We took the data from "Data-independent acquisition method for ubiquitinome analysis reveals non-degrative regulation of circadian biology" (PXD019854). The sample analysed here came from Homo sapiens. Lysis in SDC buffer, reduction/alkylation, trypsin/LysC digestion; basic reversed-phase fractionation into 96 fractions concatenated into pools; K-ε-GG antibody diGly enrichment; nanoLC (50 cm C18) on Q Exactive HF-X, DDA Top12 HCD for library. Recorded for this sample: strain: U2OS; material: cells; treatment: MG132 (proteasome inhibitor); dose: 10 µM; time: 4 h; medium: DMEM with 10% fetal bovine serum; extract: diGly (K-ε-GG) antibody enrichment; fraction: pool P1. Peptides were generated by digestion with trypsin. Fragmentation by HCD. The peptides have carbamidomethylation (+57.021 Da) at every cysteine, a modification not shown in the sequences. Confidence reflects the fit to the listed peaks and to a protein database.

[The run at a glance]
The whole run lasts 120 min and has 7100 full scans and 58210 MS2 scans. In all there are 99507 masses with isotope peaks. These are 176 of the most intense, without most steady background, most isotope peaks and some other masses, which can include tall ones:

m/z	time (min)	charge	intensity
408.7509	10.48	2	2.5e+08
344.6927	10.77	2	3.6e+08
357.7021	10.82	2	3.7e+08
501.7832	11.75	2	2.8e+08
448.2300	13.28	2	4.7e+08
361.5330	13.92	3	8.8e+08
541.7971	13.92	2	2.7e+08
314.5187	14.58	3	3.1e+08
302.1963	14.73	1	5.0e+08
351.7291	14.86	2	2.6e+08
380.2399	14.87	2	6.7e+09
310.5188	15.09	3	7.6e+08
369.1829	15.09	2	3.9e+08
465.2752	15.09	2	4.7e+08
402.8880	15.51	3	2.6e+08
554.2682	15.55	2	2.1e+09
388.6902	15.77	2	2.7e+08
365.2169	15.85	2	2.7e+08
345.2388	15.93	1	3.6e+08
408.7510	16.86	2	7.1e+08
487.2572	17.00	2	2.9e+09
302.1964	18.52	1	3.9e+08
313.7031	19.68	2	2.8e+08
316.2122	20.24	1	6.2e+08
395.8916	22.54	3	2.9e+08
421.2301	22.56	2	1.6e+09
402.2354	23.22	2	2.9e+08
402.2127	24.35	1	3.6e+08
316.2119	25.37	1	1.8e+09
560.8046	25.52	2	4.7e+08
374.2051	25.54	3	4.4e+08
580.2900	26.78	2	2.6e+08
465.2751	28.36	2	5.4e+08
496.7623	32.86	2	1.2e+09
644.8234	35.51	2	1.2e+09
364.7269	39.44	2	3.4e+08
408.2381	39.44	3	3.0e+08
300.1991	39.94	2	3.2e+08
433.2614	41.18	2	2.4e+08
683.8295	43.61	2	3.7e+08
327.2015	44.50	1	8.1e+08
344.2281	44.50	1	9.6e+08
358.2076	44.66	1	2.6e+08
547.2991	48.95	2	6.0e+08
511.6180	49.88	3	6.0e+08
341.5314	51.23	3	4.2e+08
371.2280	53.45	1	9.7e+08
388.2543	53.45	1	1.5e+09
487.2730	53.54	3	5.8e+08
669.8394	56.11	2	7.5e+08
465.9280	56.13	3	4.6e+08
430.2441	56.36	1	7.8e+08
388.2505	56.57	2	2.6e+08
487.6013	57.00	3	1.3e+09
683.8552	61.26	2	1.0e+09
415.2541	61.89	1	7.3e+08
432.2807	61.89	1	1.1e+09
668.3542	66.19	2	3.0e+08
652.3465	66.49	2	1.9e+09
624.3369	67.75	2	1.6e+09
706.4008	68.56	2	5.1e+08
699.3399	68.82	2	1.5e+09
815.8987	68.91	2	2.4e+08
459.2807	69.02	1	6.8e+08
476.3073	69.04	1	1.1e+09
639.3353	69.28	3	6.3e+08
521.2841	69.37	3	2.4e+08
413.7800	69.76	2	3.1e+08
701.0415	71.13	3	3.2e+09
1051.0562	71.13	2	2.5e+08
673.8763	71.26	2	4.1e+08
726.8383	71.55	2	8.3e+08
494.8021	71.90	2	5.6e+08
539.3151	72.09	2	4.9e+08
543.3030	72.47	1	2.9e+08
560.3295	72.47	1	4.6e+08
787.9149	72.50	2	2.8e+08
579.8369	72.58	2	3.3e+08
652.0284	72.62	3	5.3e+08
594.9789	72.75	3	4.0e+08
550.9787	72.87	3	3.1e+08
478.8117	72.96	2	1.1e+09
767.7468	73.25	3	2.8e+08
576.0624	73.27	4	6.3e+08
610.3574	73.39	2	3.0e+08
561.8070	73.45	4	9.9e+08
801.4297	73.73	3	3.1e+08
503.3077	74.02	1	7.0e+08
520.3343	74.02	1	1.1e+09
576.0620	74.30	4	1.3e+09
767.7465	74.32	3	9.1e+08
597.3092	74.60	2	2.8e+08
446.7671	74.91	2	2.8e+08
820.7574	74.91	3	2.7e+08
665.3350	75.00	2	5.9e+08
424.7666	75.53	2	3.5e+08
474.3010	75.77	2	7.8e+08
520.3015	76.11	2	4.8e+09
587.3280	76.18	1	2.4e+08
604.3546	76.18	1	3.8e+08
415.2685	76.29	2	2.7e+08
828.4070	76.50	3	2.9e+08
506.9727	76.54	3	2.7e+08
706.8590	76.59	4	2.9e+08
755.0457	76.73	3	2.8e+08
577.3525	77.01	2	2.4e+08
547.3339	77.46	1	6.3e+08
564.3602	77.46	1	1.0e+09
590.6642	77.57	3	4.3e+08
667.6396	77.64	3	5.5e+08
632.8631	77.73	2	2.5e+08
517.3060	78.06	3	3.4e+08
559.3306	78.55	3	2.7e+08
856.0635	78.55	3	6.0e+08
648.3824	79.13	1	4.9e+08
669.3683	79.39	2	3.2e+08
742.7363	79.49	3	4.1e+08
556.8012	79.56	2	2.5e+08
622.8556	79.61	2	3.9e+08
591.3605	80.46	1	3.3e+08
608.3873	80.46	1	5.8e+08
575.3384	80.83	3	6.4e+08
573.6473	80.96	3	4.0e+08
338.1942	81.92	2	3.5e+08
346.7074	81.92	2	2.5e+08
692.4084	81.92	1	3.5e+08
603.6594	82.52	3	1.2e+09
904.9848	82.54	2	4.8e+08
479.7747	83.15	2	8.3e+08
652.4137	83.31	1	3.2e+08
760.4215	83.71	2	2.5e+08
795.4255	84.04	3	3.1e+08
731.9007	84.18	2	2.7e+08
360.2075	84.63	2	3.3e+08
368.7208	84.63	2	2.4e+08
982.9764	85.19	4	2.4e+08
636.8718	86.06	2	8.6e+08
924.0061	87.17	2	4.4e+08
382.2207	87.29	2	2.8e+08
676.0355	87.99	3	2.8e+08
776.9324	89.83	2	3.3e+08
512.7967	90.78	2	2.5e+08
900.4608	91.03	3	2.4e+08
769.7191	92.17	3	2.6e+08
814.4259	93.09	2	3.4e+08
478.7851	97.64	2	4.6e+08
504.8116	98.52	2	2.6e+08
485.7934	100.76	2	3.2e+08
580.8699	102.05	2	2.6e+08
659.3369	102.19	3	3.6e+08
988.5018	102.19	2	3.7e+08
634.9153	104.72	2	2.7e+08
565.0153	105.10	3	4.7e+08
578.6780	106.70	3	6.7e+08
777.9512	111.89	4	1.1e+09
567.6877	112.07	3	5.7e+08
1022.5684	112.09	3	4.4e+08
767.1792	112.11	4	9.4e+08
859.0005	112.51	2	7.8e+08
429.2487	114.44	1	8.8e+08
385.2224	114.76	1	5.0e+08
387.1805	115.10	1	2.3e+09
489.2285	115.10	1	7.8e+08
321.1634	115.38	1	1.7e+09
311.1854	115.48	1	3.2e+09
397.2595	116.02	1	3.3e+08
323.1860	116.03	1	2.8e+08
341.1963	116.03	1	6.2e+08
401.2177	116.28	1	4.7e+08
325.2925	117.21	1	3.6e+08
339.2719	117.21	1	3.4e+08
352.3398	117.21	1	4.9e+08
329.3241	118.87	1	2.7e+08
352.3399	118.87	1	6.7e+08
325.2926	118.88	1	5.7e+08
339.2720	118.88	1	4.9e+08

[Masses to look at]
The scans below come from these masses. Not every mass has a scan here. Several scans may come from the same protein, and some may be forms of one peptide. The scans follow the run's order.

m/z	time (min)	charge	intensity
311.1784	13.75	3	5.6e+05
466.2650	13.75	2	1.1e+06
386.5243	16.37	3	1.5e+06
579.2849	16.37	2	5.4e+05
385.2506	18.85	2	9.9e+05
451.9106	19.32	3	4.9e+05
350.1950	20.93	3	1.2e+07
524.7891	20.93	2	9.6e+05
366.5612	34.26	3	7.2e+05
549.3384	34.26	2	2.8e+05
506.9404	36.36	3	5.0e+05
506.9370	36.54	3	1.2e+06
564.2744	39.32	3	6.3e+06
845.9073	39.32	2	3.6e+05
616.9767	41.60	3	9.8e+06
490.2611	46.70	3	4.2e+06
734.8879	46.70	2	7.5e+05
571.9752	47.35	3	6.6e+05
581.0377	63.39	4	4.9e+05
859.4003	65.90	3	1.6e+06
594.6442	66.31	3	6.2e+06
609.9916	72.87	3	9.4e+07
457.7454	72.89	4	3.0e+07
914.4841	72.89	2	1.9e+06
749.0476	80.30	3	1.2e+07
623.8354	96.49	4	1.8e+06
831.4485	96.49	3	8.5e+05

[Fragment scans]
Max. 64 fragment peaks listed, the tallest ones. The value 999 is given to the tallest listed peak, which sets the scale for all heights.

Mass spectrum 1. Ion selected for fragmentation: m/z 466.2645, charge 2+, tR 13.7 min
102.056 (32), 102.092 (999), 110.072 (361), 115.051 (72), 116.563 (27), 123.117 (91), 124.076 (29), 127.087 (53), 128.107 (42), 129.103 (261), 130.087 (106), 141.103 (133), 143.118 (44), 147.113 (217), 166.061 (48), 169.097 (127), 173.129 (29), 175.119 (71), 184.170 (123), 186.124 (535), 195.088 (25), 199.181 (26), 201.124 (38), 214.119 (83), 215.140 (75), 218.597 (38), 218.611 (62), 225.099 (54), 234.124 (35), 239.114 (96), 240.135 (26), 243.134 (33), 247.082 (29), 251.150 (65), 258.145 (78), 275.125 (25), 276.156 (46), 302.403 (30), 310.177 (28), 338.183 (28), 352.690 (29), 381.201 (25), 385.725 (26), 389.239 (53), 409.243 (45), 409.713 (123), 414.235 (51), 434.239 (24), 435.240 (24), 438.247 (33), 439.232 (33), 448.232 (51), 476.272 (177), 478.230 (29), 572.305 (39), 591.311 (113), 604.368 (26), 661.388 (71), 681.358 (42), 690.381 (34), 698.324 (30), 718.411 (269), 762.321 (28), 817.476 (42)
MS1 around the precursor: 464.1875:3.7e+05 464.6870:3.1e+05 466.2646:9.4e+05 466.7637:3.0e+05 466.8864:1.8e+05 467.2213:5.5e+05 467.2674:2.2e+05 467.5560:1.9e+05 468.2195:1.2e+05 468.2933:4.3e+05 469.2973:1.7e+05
Best match: NVK[GG]SLEK
Estimated confidence: 99%
Identified fragments: y1 (147.11) | y2 (276.16) | y3 (389.24) | y4 (476.27) | y5 (718.41) | y6 (817.48) | y6(2+) (409.24) | b2 (214.12) | y1-H2O (129.10) | y1-NH3 (130.09) | y2-H2O (258.15) | b3-H2O (438.25) | b3-NH3 (439.23) | a2 (186.12) | K[GG]SLE internal (572.31) | imm(E) (102.06)

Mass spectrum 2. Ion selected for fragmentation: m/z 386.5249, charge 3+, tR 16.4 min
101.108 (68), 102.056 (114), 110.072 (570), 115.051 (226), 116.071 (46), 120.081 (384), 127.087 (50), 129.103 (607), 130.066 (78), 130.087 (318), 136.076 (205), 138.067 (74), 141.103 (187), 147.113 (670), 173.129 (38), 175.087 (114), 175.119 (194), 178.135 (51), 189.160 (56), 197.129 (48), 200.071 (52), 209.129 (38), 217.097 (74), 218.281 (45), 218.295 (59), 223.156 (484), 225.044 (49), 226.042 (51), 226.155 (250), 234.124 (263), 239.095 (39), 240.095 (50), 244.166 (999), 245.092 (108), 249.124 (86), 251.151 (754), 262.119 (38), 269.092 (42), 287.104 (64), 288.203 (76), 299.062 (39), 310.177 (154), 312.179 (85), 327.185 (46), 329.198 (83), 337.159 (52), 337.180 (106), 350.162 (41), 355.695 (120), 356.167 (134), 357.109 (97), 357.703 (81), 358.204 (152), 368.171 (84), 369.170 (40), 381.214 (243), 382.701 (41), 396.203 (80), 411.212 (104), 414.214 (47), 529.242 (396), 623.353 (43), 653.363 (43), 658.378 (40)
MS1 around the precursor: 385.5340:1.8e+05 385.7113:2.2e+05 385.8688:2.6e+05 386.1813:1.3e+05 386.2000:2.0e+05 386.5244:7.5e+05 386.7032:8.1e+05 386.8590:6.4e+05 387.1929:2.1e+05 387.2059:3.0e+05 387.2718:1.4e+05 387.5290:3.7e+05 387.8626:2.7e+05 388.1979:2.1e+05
Best match: NFESGK[GG]AYK
Estimated confidence: 99%
Identified fragments: y1 (147.11) | y2 (310.18) | y3 (381.21) | y4 (623.35) | y4(2+) (312.18) | b2 (262.12) | y1-H2O (129.10) | y1-NH3 (130.09) | b2-NH3 (245.09) | a2 (234.12) | imm(K) (101.11) | imm(E) (102.06) | imm(F) (120.08) | imm(Y) (136.08)

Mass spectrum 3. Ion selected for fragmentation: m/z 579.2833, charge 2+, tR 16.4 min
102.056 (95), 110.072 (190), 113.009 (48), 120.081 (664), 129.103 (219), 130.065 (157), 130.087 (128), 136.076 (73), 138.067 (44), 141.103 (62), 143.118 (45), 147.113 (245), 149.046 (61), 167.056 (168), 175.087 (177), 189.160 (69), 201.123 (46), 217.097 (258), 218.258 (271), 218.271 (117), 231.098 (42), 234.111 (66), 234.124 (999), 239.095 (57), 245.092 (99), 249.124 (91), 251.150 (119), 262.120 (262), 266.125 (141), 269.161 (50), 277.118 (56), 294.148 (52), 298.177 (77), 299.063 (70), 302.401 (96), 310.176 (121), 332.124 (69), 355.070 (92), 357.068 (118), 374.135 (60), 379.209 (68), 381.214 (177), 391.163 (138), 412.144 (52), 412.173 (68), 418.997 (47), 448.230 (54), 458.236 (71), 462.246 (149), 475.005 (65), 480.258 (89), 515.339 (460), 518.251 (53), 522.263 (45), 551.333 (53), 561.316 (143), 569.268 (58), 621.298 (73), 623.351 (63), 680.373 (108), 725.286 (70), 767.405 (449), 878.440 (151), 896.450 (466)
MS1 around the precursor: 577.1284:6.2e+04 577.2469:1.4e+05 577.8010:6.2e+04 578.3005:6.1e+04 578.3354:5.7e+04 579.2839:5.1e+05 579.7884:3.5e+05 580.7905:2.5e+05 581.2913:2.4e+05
Same neutral mass as scan 2, in a different charge state and at about the same time. The peaks in common include that scan's b2, y1, y2, y3 and y4.
Best match: NFESGK[GG]AYK
Estimated confidence: 99%
Identified fragments: y1 (147.11) | y2 (310.18) | y3 (381.21) | y4 (623.35) | y5 (680.37) | y6 (767.41) | y7 (896.45) | y8(2+) (522.26) | b2 (262.12) | b3 (391.16) | y1-H2O (129.10) | y1-NH3 (130.09) | y7-H2O (878.44) | b2-NH3 (245.09) | b3-NH3 (374.14) | a2 (234.12) | FE-CO internal (249.12) | FE internal (277.12) | SGK[GG]A internal (458.24) | imm(E) (102.06) | imm(F) (120.08) | imm(Y) (136.08)

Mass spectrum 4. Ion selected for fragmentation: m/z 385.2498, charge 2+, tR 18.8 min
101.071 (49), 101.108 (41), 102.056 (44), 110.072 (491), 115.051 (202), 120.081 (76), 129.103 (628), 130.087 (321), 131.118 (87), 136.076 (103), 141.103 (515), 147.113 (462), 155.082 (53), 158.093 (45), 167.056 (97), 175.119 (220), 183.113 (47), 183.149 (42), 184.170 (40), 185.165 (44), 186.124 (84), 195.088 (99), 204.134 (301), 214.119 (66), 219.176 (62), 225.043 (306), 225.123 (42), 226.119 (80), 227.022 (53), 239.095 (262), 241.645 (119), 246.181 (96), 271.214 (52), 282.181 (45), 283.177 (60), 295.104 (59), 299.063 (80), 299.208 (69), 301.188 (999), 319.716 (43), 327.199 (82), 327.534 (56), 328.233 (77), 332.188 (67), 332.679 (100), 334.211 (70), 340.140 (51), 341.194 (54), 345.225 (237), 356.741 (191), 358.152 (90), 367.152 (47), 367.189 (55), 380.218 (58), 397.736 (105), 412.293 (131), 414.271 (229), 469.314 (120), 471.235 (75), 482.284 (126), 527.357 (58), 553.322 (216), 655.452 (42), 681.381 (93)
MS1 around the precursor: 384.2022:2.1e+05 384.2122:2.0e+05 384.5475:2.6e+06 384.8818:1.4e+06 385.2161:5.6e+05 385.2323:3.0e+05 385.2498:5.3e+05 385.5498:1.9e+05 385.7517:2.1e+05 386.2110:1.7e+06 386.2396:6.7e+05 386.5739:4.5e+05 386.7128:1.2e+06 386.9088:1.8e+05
Best match: KNILPGK
Estimated confidence: 90%
Identified fragments: y1 (147.11) | y2 (204.13) | y3 (301.19) | y4 (414.27) | y5 (527.36) | b4 (469.31) | y1-H2O (129.10) | y1-NH3 (130.09) | y2-H2O (186.12) | y3-H2O (283.18) | b2-NH3 (226.12) | a1 (101.11) | a3 (328.23)

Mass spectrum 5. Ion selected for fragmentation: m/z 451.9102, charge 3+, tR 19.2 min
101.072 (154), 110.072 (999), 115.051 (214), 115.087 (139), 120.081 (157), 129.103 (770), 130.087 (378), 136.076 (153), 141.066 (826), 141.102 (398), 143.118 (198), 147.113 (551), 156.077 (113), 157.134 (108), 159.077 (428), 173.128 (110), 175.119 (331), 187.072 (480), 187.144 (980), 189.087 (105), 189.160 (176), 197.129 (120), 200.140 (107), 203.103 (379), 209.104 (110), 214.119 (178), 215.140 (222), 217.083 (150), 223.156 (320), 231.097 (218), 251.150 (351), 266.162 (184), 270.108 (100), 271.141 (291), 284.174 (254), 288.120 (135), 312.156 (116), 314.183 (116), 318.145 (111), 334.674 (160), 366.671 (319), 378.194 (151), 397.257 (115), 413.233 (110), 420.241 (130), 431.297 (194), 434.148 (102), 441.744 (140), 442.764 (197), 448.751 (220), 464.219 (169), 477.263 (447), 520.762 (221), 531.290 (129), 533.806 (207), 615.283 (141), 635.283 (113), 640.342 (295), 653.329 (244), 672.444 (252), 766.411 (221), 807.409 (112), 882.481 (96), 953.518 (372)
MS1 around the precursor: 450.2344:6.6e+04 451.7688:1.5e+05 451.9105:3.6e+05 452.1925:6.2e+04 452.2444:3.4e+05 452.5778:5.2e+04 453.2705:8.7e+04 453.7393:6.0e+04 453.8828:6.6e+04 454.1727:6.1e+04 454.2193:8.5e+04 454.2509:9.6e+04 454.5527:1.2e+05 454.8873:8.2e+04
Best match: ADTIAK[GG]NELHK
Estimated confidence: 99%
Identified fragments: y1 (147.11) | y2 (284.17) | y3 (397.26) | y5 (640.34) | y6 (882.48) | y6(2+) (441.74) | y7 (953.52) | y7(2+) (477.26) | y8(2+) (533.81) | b2 (187.07) | b3 (288.12) | y1-H2O (129.10) | y1-NH3 (130.09) | y2-H2O (266.16) | b3-H2O (270.11) | a2 (159.08) | imm(H) (110.07)

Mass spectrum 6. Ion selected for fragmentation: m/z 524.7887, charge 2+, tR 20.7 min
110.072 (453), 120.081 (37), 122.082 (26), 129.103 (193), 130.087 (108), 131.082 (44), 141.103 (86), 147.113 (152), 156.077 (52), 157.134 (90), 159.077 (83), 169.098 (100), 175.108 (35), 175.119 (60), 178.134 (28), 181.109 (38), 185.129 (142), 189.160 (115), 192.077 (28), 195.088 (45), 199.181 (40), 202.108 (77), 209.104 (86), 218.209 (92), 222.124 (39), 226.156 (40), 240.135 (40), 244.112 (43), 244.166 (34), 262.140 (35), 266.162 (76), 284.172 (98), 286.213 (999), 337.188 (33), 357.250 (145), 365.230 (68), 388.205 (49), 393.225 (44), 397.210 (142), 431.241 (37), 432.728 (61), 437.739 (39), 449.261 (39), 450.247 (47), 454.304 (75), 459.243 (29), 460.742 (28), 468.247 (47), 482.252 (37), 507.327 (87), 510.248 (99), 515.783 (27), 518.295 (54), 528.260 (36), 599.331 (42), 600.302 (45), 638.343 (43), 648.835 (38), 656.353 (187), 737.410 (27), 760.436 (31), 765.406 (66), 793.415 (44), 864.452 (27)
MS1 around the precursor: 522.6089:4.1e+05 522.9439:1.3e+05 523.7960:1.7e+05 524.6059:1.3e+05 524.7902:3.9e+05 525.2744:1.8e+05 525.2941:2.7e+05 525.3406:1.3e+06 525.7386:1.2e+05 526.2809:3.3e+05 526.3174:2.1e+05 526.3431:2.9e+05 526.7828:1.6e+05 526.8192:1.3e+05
Best match: LAAHGPAFHK
Estimated confidence: 99%
Identified fragments: y1 (147.11) | y2 (284.17) | y3 (431.24) | y5 (599.33) | y6 (656.35) | y7 (793.42) | y7(2+) (397.21) | y8 (864.45) | y8(2+) (432.73) | y9(2+) (468.25) | b2 (185.13) | b4 (393.23) | b5 (450.25) | b8 (765.41) | y1-H2O (129.10) | y1-NH3 (130.09) | y2-H2O (266.16) | a2 (157.13) | a4 (365.23) | a8 (737.41) | p-H2O(2+) (515.78) | imm(H) (110.07) | imm(F) (120.08)

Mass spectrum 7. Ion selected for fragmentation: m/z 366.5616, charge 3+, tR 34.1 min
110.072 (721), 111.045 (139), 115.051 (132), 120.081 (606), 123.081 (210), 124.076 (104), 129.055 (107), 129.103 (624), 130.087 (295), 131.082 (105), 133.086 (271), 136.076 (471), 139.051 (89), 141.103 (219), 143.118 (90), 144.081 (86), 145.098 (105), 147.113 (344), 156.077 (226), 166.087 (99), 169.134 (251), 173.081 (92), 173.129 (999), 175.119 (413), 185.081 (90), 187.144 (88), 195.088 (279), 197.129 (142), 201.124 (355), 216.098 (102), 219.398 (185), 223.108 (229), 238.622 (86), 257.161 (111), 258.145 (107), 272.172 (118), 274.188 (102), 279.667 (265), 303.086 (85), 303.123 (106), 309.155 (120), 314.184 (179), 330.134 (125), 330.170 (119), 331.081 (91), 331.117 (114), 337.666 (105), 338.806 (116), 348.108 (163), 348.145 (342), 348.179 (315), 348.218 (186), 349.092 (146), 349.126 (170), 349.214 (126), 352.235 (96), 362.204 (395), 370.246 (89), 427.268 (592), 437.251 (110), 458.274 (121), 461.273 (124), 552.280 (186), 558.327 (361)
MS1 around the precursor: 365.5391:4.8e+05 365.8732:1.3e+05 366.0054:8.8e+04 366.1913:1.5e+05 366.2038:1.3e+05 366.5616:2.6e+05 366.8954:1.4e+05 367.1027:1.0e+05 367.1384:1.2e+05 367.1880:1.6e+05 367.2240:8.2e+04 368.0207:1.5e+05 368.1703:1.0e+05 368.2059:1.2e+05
Best match: K[GG]ALIPVSQK
Estimated confidence: 99%
Identified fragments: y1 (147.11) | y3 (362.20) | y4 (461.27) | y5 (558.33) | y5(2+) (279.67) | b2 (314.18) | b3 (427.27) | y1-H2O (129.10) | y1-NH3 (130.09) | y2-H2O (257.16) | y2-NH3 (258.15)

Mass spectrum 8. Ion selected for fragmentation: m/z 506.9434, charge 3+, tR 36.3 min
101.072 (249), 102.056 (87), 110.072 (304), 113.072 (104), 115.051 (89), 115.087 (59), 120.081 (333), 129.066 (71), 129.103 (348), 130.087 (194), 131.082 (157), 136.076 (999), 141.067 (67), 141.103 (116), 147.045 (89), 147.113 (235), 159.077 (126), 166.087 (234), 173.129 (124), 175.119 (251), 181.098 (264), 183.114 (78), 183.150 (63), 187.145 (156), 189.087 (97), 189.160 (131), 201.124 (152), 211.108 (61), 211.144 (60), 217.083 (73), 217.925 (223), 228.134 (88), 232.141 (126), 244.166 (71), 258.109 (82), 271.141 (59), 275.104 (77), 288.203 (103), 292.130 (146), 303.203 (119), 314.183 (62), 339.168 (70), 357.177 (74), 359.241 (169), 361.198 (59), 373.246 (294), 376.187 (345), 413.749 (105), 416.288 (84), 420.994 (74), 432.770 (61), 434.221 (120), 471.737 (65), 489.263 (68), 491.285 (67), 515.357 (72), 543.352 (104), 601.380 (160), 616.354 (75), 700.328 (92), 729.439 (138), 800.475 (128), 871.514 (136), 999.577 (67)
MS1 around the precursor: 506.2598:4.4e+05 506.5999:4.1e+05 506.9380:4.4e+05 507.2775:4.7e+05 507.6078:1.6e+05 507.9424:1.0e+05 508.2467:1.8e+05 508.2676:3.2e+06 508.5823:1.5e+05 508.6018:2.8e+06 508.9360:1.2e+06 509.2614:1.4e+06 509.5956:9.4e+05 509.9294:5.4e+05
Best match: YQEVQAAQK[GG]ALR
Estimated confidence: 90%
Identified fragments: y1 (175.12) | y2 (288.20) | y3 (359.24) | y4 (601.38) | y5 (729.44) | y6 (800.48) | y7 (871.51) | y8 (999.58) | b2 (292.13) | b2-NH3 (275.10) | QAA internal (271.14) | QEV-H2O internal (339.17) | QEV internal (357.18) | imm(Q) (101.07) | imm(E) (102.06) | imm(Y) (136.08)

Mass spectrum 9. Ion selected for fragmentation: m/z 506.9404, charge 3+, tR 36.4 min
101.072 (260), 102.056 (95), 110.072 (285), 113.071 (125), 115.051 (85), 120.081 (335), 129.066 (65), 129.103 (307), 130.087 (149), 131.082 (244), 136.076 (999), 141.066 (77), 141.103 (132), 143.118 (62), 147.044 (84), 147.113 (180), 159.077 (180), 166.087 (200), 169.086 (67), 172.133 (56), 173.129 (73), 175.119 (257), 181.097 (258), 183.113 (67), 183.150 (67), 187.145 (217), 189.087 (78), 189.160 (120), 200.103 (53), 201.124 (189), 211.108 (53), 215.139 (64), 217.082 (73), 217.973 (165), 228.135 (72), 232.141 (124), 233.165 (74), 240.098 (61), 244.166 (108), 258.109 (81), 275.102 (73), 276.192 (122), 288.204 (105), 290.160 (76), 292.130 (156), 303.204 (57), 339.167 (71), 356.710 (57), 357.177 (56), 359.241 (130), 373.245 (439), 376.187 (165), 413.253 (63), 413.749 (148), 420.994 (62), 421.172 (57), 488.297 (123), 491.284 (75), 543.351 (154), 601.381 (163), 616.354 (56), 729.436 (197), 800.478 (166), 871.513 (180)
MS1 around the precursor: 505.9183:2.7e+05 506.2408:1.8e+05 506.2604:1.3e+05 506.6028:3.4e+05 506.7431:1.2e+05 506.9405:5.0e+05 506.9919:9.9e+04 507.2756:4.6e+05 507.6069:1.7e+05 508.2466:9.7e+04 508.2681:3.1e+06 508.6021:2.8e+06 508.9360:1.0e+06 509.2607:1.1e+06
Same precursor as scan 8 and at about the same time. Recurring here: that scan's b2, y1, y2, y3, y4, y5, y6 and y7.
Best match: YQEVQAAQK[GG]ALR
Estimated confidence: 99%
Identified fragments: y1 (175.12) | y2 (288.20) | y3 (359.24) | y4 (601.38) | y5 (729.44) | y6 (800.48) | y7 (871.51) | b2 (292.13) | b3 (421.17) | y5-NH3(2+) (356.71) | b2-NH3 (275.10) | QEV-H2O internal (339.17) | QEV internal (357.18) | imm(Q) (101.07) | imm(E) (102.06) | imm(Y) (136.08)

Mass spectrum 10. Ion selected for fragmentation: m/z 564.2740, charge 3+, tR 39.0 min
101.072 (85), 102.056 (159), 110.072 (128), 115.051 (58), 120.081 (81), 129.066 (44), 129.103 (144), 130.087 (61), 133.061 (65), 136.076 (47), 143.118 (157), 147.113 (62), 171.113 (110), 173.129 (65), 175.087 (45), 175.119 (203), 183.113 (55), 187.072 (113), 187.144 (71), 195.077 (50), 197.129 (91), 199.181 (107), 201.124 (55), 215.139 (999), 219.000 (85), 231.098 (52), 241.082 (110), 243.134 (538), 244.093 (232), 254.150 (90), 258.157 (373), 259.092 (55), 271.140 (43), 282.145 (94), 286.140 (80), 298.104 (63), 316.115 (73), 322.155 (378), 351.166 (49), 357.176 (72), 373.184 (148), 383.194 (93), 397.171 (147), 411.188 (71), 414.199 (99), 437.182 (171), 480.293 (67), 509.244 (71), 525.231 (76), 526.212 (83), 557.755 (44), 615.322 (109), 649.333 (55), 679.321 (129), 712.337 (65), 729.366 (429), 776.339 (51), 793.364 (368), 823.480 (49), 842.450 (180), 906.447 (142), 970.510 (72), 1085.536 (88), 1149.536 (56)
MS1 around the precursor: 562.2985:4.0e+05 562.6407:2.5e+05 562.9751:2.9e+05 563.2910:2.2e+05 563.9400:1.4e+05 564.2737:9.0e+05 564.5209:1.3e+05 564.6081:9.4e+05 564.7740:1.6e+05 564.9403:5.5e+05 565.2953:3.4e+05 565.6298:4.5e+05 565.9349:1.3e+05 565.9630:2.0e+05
Best match: IEEGLDQINK[GG]DM[Oxidation]R
Estimated confidence: 99%
Identified fragments: y1 (175.12) | y2 (322.16) | y3 (437.18) | y4 (679.32) | y5 (793.36) | y6 (906.45) | y8 (1149.54) | b2 (243.13) | y2-CH4SO (258.16) | y3-CH4SO (373.18) | y4-CH4SO (615.32) | y5-CH4SO (729.37) | y5-NH3 (776.34) | y6-CH4SO (842.45) | y7-CH4SO (970.51) | y7-NH3(2+) (509.24) | y8-CH4SO (1085.54) | b4-H2O (411.19) | a2 (215.14) | GLD internal (286.14) | EEG-H2O internal (298.10) | EEG internal (316.12) | LDQ internal (357.18) | GLDQ internal (414.20) | imm(Q) (101.07) | imm(E) (102.06)

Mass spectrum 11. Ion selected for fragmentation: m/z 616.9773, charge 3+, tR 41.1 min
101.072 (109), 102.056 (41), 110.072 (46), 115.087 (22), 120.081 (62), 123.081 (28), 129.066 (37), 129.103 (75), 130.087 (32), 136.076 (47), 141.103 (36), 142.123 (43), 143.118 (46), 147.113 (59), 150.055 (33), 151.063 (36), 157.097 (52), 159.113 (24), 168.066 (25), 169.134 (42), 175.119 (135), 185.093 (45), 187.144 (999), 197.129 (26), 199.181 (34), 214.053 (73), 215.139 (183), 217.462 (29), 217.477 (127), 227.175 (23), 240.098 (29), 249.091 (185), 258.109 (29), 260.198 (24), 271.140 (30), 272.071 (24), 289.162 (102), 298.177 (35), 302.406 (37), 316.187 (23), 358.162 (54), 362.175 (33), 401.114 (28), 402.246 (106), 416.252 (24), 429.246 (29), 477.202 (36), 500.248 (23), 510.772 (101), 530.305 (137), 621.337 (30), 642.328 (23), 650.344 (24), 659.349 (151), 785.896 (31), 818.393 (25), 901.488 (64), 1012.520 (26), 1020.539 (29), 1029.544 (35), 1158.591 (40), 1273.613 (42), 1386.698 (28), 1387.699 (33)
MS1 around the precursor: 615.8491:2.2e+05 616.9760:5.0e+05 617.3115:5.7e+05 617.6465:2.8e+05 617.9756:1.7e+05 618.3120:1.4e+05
Best match: TITM[Oxidation]LDEQK[GG]EQLNR
Estimated confidence: 99%
Identified fragments: y1 (175.12) | y2 (289.16) | y3 (402.25) | y4 (530.31) | y5 (659.35) | y6 (901.49) | y7 (1029.54) | y8 (1158.59) | y9 (1273.61) | y10 (1386.70) | b2 (215.14) | b3 (316.19) | y5-NH3 (642.33) | y7-NH3 (1012.52) | b2-H2O (197.13) | b3-H2O (298.18) | a2 (187.14) | EQ-H2O internal (240.10) | TM[Oxidation] internal (249.09) | EQ internal (258.11) | LDE internal (358.16) | ITM[Oxidation] internal (362.18) | TM[Oxidation]LD internal (477.20) | EQK[GG] internal (500.25) | imm(Q) (101.07) | imm(E) (102.06) | y10 M+1 (1387.70)

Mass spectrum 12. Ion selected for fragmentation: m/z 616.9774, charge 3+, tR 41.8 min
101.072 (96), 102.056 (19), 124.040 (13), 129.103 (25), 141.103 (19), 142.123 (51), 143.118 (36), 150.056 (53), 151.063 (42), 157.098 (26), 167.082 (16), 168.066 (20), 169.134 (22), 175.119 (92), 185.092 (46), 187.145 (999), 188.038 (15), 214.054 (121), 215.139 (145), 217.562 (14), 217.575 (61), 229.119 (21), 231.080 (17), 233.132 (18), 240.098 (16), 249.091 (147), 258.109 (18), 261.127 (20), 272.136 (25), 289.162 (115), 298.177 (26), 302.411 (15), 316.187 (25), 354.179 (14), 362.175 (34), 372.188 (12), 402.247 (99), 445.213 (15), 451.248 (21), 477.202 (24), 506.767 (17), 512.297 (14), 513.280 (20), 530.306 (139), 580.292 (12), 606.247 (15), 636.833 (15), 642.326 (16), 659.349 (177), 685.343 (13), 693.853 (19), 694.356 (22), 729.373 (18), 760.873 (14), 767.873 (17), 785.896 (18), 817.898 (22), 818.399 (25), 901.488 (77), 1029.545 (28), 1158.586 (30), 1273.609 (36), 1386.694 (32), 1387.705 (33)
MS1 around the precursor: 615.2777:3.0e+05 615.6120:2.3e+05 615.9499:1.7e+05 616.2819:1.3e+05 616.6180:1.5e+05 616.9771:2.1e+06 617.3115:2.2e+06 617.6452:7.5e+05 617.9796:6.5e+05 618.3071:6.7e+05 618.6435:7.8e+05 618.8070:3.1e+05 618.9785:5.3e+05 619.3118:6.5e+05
Same precursor as scan 11. Shared peaks include scan 11's y3, y4, y5, y6, y7, y8, y9 and y10.
Best match: TITM[Oxidation]LDEQK[GG]EQLNR
Estimated confidence: 99%
Identified fragments: y1 (175.12) | y2 (289.16) | y3 (402.25) | y4 (530.31) | y5 (659.35) | y6 (901.49) | y6(2+) (451.25) | y7 (1029.55) | y8 (1158.59) | y9 (1273.61) | y10 (1386.69) | y10(2+) (693.85) | y12(2+) (817.90) | b2 (215.14) | b3 (316.19) | y2-NH3 (272.14) | y4-H2O (512.30) | y4-NH3 (513.28) | y5-NH3 (642.33) | y7-NH3(2+) (506.77) | y10-NH3(2+) (685.34) | y12-CH4SO(2+) (785.90) | b3-H2O (298.18) | b4-H2O (445.21) | a2 (187.15) | LD internal (229.12) | TM[Oxidation]-H2O internal (231.08) | M[Oxidation]L-CO internal (233.13) | EQ-H2O internal (240.10) | TM[Oxidation] internal (249.09) | EQ internal (258.11) | M[Oxidation]L internal (261.13) | K[GG]E-H2O internal (354.18) | ITM[Oxidation] internal (362.18) | K[GG]E internal (372.19) | TM[Oxidation]LD internal (477.20) | imm(Q) (101.07) | imm(E) (102.06) | y10(2+) M+1 (694.36) | y12(2+) M+1 (818.40) | y10 M+1 (1387.71)

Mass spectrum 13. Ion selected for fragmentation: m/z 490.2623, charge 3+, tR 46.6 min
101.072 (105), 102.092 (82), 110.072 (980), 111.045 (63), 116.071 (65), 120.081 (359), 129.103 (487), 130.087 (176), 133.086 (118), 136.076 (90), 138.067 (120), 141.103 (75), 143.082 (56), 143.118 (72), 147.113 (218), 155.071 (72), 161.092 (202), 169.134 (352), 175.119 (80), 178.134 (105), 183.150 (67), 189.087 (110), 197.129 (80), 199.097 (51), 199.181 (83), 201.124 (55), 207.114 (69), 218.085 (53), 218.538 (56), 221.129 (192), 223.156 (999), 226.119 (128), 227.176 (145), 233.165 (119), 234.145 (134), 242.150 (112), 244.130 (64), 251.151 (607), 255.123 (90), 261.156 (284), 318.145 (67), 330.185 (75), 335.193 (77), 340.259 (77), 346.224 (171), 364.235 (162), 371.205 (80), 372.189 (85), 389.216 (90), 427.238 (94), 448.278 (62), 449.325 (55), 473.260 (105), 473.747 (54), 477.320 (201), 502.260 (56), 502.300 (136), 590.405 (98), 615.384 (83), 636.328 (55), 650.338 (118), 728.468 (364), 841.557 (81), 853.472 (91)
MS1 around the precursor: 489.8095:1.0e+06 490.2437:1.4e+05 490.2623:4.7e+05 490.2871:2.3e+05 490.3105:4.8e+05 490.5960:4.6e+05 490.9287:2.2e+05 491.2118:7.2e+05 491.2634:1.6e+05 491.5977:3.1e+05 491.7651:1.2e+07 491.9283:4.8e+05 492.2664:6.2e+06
Best match: TSFLQK[GG]SDLTSK
Estimated confidence: 99%
Identified fragments: y1 (147.11) | y2 (234.15) | y3 (335.19) | y4 (448.28) | y6 (650.34) | b2 (189.09) | y1-H2O (129.10) | y1-NH3 (130.09) | y8-NH3(2+) (502.26) | b3-H2O (318.15) | a2 (161.09) | imm(Q) (101.07) | imm(F) (120.08)

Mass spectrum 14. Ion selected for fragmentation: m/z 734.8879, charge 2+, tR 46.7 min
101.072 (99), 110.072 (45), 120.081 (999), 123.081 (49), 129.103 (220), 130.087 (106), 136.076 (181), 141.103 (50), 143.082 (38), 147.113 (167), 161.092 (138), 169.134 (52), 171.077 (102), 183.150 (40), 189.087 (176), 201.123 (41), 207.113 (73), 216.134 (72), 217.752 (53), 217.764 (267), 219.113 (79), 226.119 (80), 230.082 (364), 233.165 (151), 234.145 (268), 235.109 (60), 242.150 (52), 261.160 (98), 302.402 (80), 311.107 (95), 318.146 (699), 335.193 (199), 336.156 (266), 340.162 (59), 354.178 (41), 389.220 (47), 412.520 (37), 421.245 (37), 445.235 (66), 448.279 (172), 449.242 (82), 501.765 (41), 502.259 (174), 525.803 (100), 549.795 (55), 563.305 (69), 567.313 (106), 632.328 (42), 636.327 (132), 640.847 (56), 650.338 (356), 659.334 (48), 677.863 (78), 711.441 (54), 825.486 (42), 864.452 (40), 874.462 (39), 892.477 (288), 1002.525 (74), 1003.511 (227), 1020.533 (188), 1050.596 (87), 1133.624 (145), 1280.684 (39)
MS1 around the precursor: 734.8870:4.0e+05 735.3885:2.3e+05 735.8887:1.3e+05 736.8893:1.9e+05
Same neutral mass as scan 13, in a different charge state and at about the same time. Recurring here: that scan's b2, y1, y2, y3, y4 and y6.
Best match: TSFLQK[GG]SDLTSK
Estimated confidence: 99%
Identified fragments: y1 (147.11) | y2 (234.15) | y3 (335.19) | y4 (448.28) | y5 (563.31) | y6 (650.34) | y7 (892.48) | y8 (1020.53) | y9 (1133.62) | y9(2+) (567.31) | y10 (1280.68) | y10(2+) (640.85) | b2 (189.09) | b3 (336.16) | b4 (449.24) | y1-H2O (129.10) | y1-NH3 (130.09) | y2-H2O (216.13) | y6-H2O (632.33) | y7-H2O (874.46) | y8-H2O (1002.53) | y8-NH3 (1003.51) | y8-H2O(2+) (501.77) | y8-NH3(2+) (502.26) | b2-H2O (171.08) | b3-H2O (318.15) | a2 (161.09) | a4 (421.25) | SF-CO internal (207.11) | FL-CO internal (233.17) | SF internal (235.11) | LQ internal (242.15) | FL internal (261.16) | FLQ internal (389.22) | imm(Q) (101.07) | imm(F) (120.08)

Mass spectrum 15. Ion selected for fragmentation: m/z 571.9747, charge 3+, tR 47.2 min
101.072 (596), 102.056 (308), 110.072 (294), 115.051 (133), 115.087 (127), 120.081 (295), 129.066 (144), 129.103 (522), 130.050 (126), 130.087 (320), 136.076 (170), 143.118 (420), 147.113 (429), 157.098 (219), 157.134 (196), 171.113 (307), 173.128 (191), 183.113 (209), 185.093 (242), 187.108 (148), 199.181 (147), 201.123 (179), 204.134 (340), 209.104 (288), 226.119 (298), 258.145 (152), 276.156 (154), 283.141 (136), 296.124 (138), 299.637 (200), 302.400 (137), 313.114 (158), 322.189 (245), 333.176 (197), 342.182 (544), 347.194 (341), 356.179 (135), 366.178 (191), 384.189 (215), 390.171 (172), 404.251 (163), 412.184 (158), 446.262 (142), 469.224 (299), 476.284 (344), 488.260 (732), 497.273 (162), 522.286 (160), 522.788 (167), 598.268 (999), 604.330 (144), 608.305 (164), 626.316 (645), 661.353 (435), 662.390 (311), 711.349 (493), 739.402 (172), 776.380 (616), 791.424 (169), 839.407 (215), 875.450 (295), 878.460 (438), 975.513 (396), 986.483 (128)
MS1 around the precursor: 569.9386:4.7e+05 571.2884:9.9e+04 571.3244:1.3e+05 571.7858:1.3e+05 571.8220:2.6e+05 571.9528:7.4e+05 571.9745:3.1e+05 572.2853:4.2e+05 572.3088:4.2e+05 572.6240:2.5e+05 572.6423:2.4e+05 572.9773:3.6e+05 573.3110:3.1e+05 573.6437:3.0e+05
Best match: PQGTLEIPSESVK[GG]SK
Estimated confidence: 99%
Identified fragments: y1 (147.11) | y3 (476.28) | y5 (662.39) | y6 (791.42) | y7 (878.46) | y8 (975.51) | y8(2+) (488.26) | b2 (226.12) | b3 (283.14) | b4 (384.19) | b5 (497.27) | b6 (626.32) | b7 (739.40) | y1-H2O (129.10) | y1-NH3 (130.09) | b4-H2O (366.18) | b6-H2O (608.31) | imm(Q) (101.07) | imm(E) (102.06)

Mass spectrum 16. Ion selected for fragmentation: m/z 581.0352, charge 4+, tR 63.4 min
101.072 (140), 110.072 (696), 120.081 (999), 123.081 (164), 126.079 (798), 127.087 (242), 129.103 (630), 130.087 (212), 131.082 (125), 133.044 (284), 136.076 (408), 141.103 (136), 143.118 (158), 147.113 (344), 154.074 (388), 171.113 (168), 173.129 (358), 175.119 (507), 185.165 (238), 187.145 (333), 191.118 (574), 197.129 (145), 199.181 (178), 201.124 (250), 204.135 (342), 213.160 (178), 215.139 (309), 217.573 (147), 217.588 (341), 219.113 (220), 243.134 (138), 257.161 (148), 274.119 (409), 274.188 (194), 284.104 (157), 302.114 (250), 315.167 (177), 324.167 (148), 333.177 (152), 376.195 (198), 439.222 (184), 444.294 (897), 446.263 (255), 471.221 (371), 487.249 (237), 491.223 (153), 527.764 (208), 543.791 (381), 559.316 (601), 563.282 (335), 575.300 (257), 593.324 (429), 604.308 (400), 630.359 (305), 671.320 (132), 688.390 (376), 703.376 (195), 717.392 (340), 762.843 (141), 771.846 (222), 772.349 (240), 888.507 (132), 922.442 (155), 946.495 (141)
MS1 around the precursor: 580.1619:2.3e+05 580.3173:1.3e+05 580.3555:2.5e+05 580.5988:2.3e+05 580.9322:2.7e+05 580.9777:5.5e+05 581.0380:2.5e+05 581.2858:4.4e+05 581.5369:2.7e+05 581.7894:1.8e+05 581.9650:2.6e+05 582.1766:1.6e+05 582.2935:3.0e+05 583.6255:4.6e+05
Best match: FAPK[GG]HM[Oxidation]GLM[Oxidation]LATCSADGIVR
Estimated confidence: 90%
Identified fragments: y1 (175.12) | y2 (274.19) | y4 (444.29) | y5 (559.32) | y6 (630.36) | y7 (717.39) | b2 (219.11) | y2-NH3 (257.16) | a2 (191.12) | imm(H) (110.07) | imm(F) (120.08) | imm(C(cam)) (133.04)
Likely co-fragmented peptide: VSHVSTGGGASLELLEGK/3 at m/z 580.98, with y1 (147.11) | y2 (204.14) | b3 (324.17) | y3 (333.18) | y4 (446.26) | y6 (688.39) | y8 (888.51)

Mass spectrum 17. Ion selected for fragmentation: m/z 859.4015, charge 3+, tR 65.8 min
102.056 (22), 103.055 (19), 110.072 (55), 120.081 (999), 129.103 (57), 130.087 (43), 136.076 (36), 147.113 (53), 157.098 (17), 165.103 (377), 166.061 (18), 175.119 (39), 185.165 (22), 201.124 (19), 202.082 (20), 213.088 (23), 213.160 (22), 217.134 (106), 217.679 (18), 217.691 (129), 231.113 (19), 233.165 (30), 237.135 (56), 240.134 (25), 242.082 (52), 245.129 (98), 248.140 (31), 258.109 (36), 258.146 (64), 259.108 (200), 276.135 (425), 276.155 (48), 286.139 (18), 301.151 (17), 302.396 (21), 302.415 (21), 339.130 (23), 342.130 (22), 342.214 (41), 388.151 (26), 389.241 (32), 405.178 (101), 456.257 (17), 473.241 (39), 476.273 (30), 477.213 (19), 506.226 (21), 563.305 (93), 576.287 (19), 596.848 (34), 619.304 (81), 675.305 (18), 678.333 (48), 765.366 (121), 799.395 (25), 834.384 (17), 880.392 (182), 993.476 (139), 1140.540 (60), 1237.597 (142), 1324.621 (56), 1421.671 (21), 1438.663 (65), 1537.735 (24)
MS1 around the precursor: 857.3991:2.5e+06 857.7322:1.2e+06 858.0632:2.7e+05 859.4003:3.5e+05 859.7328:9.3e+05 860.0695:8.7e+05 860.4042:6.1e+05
Best match: FQETGSM[Oxidation]K[GG]VNSPFLDSDSSLEK
Estimated confidence: 99%
Identified fragments: y1 (147.11) | y2 (276.16) | y3 (389.24) | y4 (476.27) | y5 (563.31) | y6 (678.33) | y7 (765.37) | y8 (880.39) | y9 (993.48) | y10 (1140.54) | y11 (1237.60) | y11(2+) (619.30) | y12 (1324.62) | y13 (1438.66) | y14 (1537.74) | b2 (276.14) | b3 (405.18) | b4 (506.23) | y1-H2O (129.10) | y1-NH3 (130.09) | y2-H2O (258.15) | b2-NH3 (259.11) | b3-NH3 (388.15) | a2 (248.14) | SL internal (201.12) | NS internal (202.08) | PF-CO internal (217.13) | PF internal (245.13) | QE internal (258.11) | VNS internal (301.15) | K[GG]V internal (342.21) | K[GG]VN internal (456.26) | PFLD internal (473.24) | SM[Oxidation]K[GG] internal (477.21) | PFLDSD internal (675.31) | imm(E) (102.06) | imm(F) (120.08)

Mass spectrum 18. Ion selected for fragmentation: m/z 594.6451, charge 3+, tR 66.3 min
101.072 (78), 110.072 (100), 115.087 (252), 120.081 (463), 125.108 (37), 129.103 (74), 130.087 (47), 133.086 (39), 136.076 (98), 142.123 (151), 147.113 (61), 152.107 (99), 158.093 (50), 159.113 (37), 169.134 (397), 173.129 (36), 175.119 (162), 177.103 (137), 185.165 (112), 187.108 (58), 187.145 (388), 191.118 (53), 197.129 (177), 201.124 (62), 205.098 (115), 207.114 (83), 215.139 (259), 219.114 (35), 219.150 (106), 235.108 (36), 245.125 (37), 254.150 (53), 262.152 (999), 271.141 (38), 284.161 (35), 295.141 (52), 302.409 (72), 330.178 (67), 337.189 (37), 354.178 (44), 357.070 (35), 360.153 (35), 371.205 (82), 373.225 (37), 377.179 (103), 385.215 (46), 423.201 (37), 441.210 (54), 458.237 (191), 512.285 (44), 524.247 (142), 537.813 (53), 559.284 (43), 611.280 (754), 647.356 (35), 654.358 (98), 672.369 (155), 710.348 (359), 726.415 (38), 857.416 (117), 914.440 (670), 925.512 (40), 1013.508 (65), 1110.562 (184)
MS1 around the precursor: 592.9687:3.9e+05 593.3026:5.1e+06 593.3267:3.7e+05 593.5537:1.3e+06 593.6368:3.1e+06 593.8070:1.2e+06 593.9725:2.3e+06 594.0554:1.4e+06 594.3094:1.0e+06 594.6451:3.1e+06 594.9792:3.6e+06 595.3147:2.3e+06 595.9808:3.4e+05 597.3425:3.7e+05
Best match: LTSK[GG]QPVGFVSFDSR
Estimated confidence: 99%
Identified fragments: y1 (175.12) | y2 (262.15) | y3 (377.18) | y4 (524.25) | y5 (611.28) | y6 (710.35) | y7 (857.42) | y8 (914.44) | y9 (1013.51) | y10 (1110.56) | b2 (215.14) | b5 (672.37) | b6(2+) (385.22) | b8 (925.51) | y1-NH3 (158.09) | y2-NH3 (245.13) | y3-NH3 (360.15) | b2-H2O (197.13) | b3-H2O (284.16) | b5-H2O (654.36) | a2 (187.15) | VS-CO internal (159.11) | GF-CO internal (177.10) | VS internal (187.11) | GF internal (205.10) | SF-CO internal (207.11) | SF internal (235.11) | PVG internal (254.15) | SK[GG] internal (330.18) | K[GG]Q internal (371.21) | SK[GG]Q internal (458.24) | TSK[GG]Q internal (559.28) | imm(Q) (101.07) | imm(F) (120.08)

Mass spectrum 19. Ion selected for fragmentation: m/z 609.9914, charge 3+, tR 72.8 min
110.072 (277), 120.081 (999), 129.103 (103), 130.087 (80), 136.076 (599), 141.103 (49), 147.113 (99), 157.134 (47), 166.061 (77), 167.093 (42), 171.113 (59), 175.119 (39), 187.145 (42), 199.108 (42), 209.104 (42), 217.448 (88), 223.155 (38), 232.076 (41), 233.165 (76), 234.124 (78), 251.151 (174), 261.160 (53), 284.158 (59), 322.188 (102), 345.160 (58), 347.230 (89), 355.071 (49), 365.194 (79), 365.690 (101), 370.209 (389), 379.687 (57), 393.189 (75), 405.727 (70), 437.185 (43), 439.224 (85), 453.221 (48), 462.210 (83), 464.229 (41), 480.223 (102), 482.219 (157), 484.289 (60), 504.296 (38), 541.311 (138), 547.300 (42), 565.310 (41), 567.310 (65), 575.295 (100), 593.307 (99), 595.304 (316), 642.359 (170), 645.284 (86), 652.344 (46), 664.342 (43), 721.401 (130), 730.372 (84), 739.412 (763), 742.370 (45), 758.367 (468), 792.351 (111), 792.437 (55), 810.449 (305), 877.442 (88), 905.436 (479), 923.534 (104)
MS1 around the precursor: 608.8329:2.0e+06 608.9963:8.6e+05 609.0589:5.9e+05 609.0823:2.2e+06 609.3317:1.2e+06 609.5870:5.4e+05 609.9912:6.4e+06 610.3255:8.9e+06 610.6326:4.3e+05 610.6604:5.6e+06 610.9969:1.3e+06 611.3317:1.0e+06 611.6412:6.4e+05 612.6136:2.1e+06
Best match: IHACLYFIAPTGHSLK
Estimated confidence: 99%
Identified fragments: y1 (147.11) | y3 (347.23) | y4 (484.29) | y5 (541.31) | y6 (642.36) | y7 (739.41) | y7(2+) (370.21) | y8 (810.45) | y8(2+) (405.73) | y9 (923.53) | b2 (251.15) | b3 (322.19) | b4 (482.22) | b5 (595.30) | b6 (758.37) | b6(2+) (379.69) | b7 (905.44) | b7(2+) (453.22) | y1-H2O (129.10) | y1-NH3 (130.09) | y7-H2O (721.40) | y8-H2O (792.44) | a2 (223.16) | a5 (567.31) | a6 (730.37) | a7 (877.44) | PT-CO internal (171.11) | PT internal (199.11) | HA internal (209.10) | AC internal (232.08) | FI-CO internal (233.17) | FI internal (261.16) | ACL internal (345.16) | PTGH internal (393.19) | CLY internal (437.19) | PTGHS internal (480.22) | PTGHSL internal (593.31) | imm(H) (110.07) | imm(F) (120.08) | imm(Y) (136.08)

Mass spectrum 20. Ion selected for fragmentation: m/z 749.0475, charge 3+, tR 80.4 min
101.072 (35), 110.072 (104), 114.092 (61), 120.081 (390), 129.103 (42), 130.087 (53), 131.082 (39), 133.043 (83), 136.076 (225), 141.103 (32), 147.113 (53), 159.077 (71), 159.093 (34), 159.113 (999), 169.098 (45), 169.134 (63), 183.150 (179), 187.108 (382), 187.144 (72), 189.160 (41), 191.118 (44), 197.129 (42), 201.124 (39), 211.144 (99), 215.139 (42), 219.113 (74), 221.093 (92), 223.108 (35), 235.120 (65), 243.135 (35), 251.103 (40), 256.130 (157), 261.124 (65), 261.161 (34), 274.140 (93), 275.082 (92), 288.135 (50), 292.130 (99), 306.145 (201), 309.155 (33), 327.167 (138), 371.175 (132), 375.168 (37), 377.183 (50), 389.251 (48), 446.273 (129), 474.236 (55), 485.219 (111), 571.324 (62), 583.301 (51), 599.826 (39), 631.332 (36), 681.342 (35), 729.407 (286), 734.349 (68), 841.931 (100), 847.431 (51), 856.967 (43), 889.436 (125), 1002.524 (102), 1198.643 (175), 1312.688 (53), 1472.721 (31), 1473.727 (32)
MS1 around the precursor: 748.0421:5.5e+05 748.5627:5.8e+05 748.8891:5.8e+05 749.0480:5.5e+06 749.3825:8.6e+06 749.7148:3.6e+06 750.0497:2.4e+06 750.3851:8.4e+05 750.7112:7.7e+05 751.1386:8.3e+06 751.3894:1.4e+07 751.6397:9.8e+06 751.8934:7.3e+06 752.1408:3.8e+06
Best match: SVSAFAPICNPVLCPWGK[GG]K
Estimated confidence: 99%
Identified fragments: y1 (147.11) | y2 (389.25) | y3 (446.27) | y5 (729.41) | y6 (889.44) | y7 (1002.52) | y9 (1198.64) | y9(2+) (599.83) | y10 (1312.69) | y11 (1472.72) | y13(2+) (841.93) | b2 (187.11) | b3 (274.14) | y1-H2O (129.10) | y1-NH3 (130.09) | b2-H2O (169.10) | b3-H2O (256.13) | b4-H2O (327.17) | b5-H2O (474.24) | a2 (159.11) | SA-CO internal (131.08) | SA internal (159.08) | PV-CO internal (169.13) | PI-CO internal (183.15) | AF-CO internal (191.12) | PV internal (197.13) | PI internal (211.14) | AF internal (219.11) | CN internal (275.08) | SAF-H2O internal (288.14) | SAF internal (306.15) | PIC internal (371.18) | SAFA internal (377.18) | PICN internal (485.22) | PWGK[GG] internal (583.30) | PICNPV internal (681.34) | imm(F) (120.08) | imm(C(cam)) (133.04) | imm(W) (159.09) | y11 M+1 (1473.73)

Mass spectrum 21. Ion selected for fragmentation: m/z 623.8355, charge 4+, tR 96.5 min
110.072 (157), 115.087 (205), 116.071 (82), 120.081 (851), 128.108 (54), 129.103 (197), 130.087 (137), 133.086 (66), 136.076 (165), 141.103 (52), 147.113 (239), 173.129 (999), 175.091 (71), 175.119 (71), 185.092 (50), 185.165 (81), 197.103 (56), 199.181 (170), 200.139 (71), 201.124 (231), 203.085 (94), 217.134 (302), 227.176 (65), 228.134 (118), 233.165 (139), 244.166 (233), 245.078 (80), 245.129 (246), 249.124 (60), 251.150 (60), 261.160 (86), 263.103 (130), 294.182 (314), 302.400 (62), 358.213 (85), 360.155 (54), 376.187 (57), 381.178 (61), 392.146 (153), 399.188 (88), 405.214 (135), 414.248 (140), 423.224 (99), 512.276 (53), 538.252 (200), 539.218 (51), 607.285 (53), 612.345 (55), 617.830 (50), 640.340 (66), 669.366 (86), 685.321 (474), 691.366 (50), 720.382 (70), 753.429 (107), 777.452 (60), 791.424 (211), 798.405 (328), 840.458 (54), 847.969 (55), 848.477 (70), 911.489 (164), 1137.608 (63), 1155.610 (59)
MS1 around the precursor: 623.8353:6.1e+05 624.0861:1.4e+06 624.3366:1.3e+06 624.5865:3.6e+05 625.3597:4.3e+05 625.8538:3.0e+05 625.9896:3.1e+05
Best match: SIGRPELK[GG]NLDPFLLFDEFK
Estimated confidence: 99%
Identified fragments: y1 (147.11) | y2 (294.18) | y3 (423.22) | y4 (538.25) | y5 (685.32) | y6 (798.41) | y7 (911.49) | y9 (1155.61) | b2 (201.12) | b4 (414.25) | b6 (640.34) | b7 (753.43) | b11(2+) (669.37) | b13(2+) (791.42) | b14(2+) (847.97) | y1-H2O (129.10) | y1-NH3 (130.09) | y3-H2O (405.21) | y9-H2O (1137.61) | a2 (173.13) | a6 (612.35) | LL-CO internal (199.18) | NL-CO internal (200.14) | PF-CO internal (217.13) | LL internal (227.18) | NL internal (228.13) | FL-CO internal (233.17) | DE internal (245.08) | PF internal (245.13) | FL internal (261.16) | FD internal (263.10) | PFL internal (358.21) | DPF internal (360.16) | LFD internal (376.19) | FDE internal (392.15) | FDEF internal (539.22) | imm(F) (120.08) | b14(2+) M+1 (848.48)

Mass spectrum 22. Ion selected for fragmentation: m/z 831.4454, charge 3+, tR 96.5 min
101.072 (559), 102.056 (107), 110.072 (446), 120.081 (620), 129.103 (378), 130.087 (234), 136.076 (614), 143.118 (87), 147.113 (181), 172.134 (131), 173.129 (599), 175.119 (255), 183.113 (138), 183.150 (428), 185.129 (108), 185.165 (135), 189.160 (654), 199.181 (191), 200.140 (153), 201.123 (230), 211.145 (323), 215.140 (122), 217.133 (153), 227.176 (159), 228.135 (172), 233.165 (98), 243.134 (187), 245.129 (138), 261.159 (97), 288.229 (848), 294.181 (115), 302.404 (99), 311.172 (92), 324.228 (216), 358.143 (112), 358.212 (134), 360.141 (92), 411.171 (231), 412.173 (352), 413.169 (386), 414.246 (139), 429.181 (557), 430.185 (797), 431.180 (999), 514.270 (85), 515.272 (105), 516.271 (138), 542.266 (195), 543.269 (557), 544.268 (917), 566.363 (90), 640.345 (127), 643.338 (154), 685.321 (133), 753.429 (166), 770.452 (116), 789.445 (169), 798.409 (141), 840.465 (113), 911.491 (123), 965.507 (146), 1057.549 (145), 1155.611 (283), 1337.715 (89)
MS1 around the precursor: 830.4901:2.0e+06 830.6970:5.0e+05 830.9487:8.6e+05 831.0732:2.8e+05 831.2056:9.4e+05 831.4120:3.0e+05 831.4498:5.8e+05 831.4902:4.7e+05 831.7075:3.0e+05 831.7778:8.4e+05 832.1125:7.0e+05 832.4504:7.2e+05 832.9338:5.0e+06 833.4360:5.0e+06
Same neutral mass as scan 21, in a different charge state and at about the same time. Recurring here: that scan's b6, b7, y1, y2, y5, y6, y7 and y9.
Best match: SIGRPELK[GG]NLDPFLLFDEFK
Estimated confidence: 99%
Identified fragments: y1 (147.11) | y2 (294.18) | y5 (685.32) | y6 (798.41) | y7 (911.49) | y9 (1155.61) | b2 (201.12) | b4 (414.25) | b6 (640.35) | b7 (753.43) | b11 (1337.72) | y1-H2O (129.10) | y1-NH3 (130.09) | b2-H2O (183.11) | a2 (173.13) | imm(E) (102.06) | imm(F) (120.08)

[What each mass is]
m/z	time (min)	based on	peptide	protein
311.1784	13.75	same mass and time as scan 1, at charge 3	NVK[GG]SLEK	RPS20
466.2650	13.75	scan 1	NVK[GG]SLEK	RPS20
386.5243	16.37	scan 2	NFESGK[GG]AYK	SNAP23
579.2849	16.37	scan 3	NFESGK[GG]AYK	SNAP23
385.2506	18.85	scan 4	KNILPGK	CEP152
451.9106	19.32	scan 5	ADTIAK[GG]NELHK	SEPTIN11
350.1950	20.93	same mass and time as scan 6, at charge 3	LAAHGPAFHK	ENPP4
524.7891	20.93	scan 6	LAAHGPAFHK	ENPP4
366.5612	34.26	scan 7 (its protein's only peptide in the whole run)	K[GG]ALIPVSQK	DTL (rests on one peptide)
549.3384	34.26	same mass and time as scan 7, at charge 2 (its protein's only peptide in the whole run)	K[GG]ALIPVSQK	DTL (rests on one peptide)
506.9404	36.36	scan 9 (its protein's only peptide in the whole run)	YQEVQAAQK[GG]ALR	LAMC3 (rests on one peptide)
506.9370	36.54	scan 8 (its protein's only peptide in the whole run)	YQEVQAAQK[GG]ALR	LAMC3 (rests on one peptide)
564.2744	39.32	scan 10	IEEGLDQINK[GG]DM[Oxidation]R	SNAP23
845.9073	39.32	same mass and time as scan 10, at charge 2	IEEGLDQINK[GG]DM[Oxidation]R	SNAP23
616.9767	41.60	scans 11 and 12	TITM[Oxidation]LDEQK[GG]EQLNR	SNAP23
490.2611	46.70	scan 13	TSFLQK[GG]SDLTSK	CRYBG3
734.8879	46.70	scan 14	TSFLQK[GG]SDLTSK	CRYBG3
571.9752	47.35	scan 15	PQGTLEIPSESVK[GG]SK	CEP152
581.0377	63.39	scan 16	FAPK[GG]HM[Oxidation]GLM[Oxidation]LATCSADGIVR	SEH1L
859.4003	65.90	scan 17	FQETGSM[Oxidation]K[GG]VNSPFLDSDSSLEK	CRYBG3
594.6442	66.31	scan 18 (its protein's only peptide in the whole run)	LTSK[GG]QPVGFVSFDSR	RBPMS (rests on one peptide)
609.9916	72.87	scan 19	IHACLYFIAPTGHSLK	SEPTIN11
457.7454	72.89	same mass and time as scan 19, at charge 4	IHACLYFIAPTGHSLK	SEPTIN11
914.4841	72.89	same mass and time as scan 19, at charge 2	IHACLYFIAPTGHSLK	SEPTIN11
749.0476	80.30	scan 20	SVSAFAPICNPVLCPWGK[GG]K	ESD
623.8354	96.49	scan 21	SIGRPELK[GG]NLDPFLLFDEFK	PIR
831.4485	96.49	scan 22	SIGRPELK[GG]NLDPFLLFDEFK	PIR

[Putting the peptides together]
- Scans 2, 3, 10, 11 and 12: 3 peptides of Synaptosomal-associated protein 23 (SNAP23, O00161). These scans cover residues 41-67 and 92-100 of its 211 residues.
- Scans 4 and 15: 2 peptides of Centrosomal protein of 152 kDa (CEP152, O94986). These scans cover residues 919-925 and 1595-1609 of its 1710 residues.
- Scans 5 and 19: 2 peptides of Septin-11 (SEPTIN11, Q9NVA2). These scans cover residues 147-162 and 185-195 of its 429 residues.
- Scans 13, 14 and 17: 2 peptides of Very large A-kinase anchor protein (CRYBG3, Q68DQ2). These scans cover residues 997-1018 and 2217-2228 of its 2970 residues.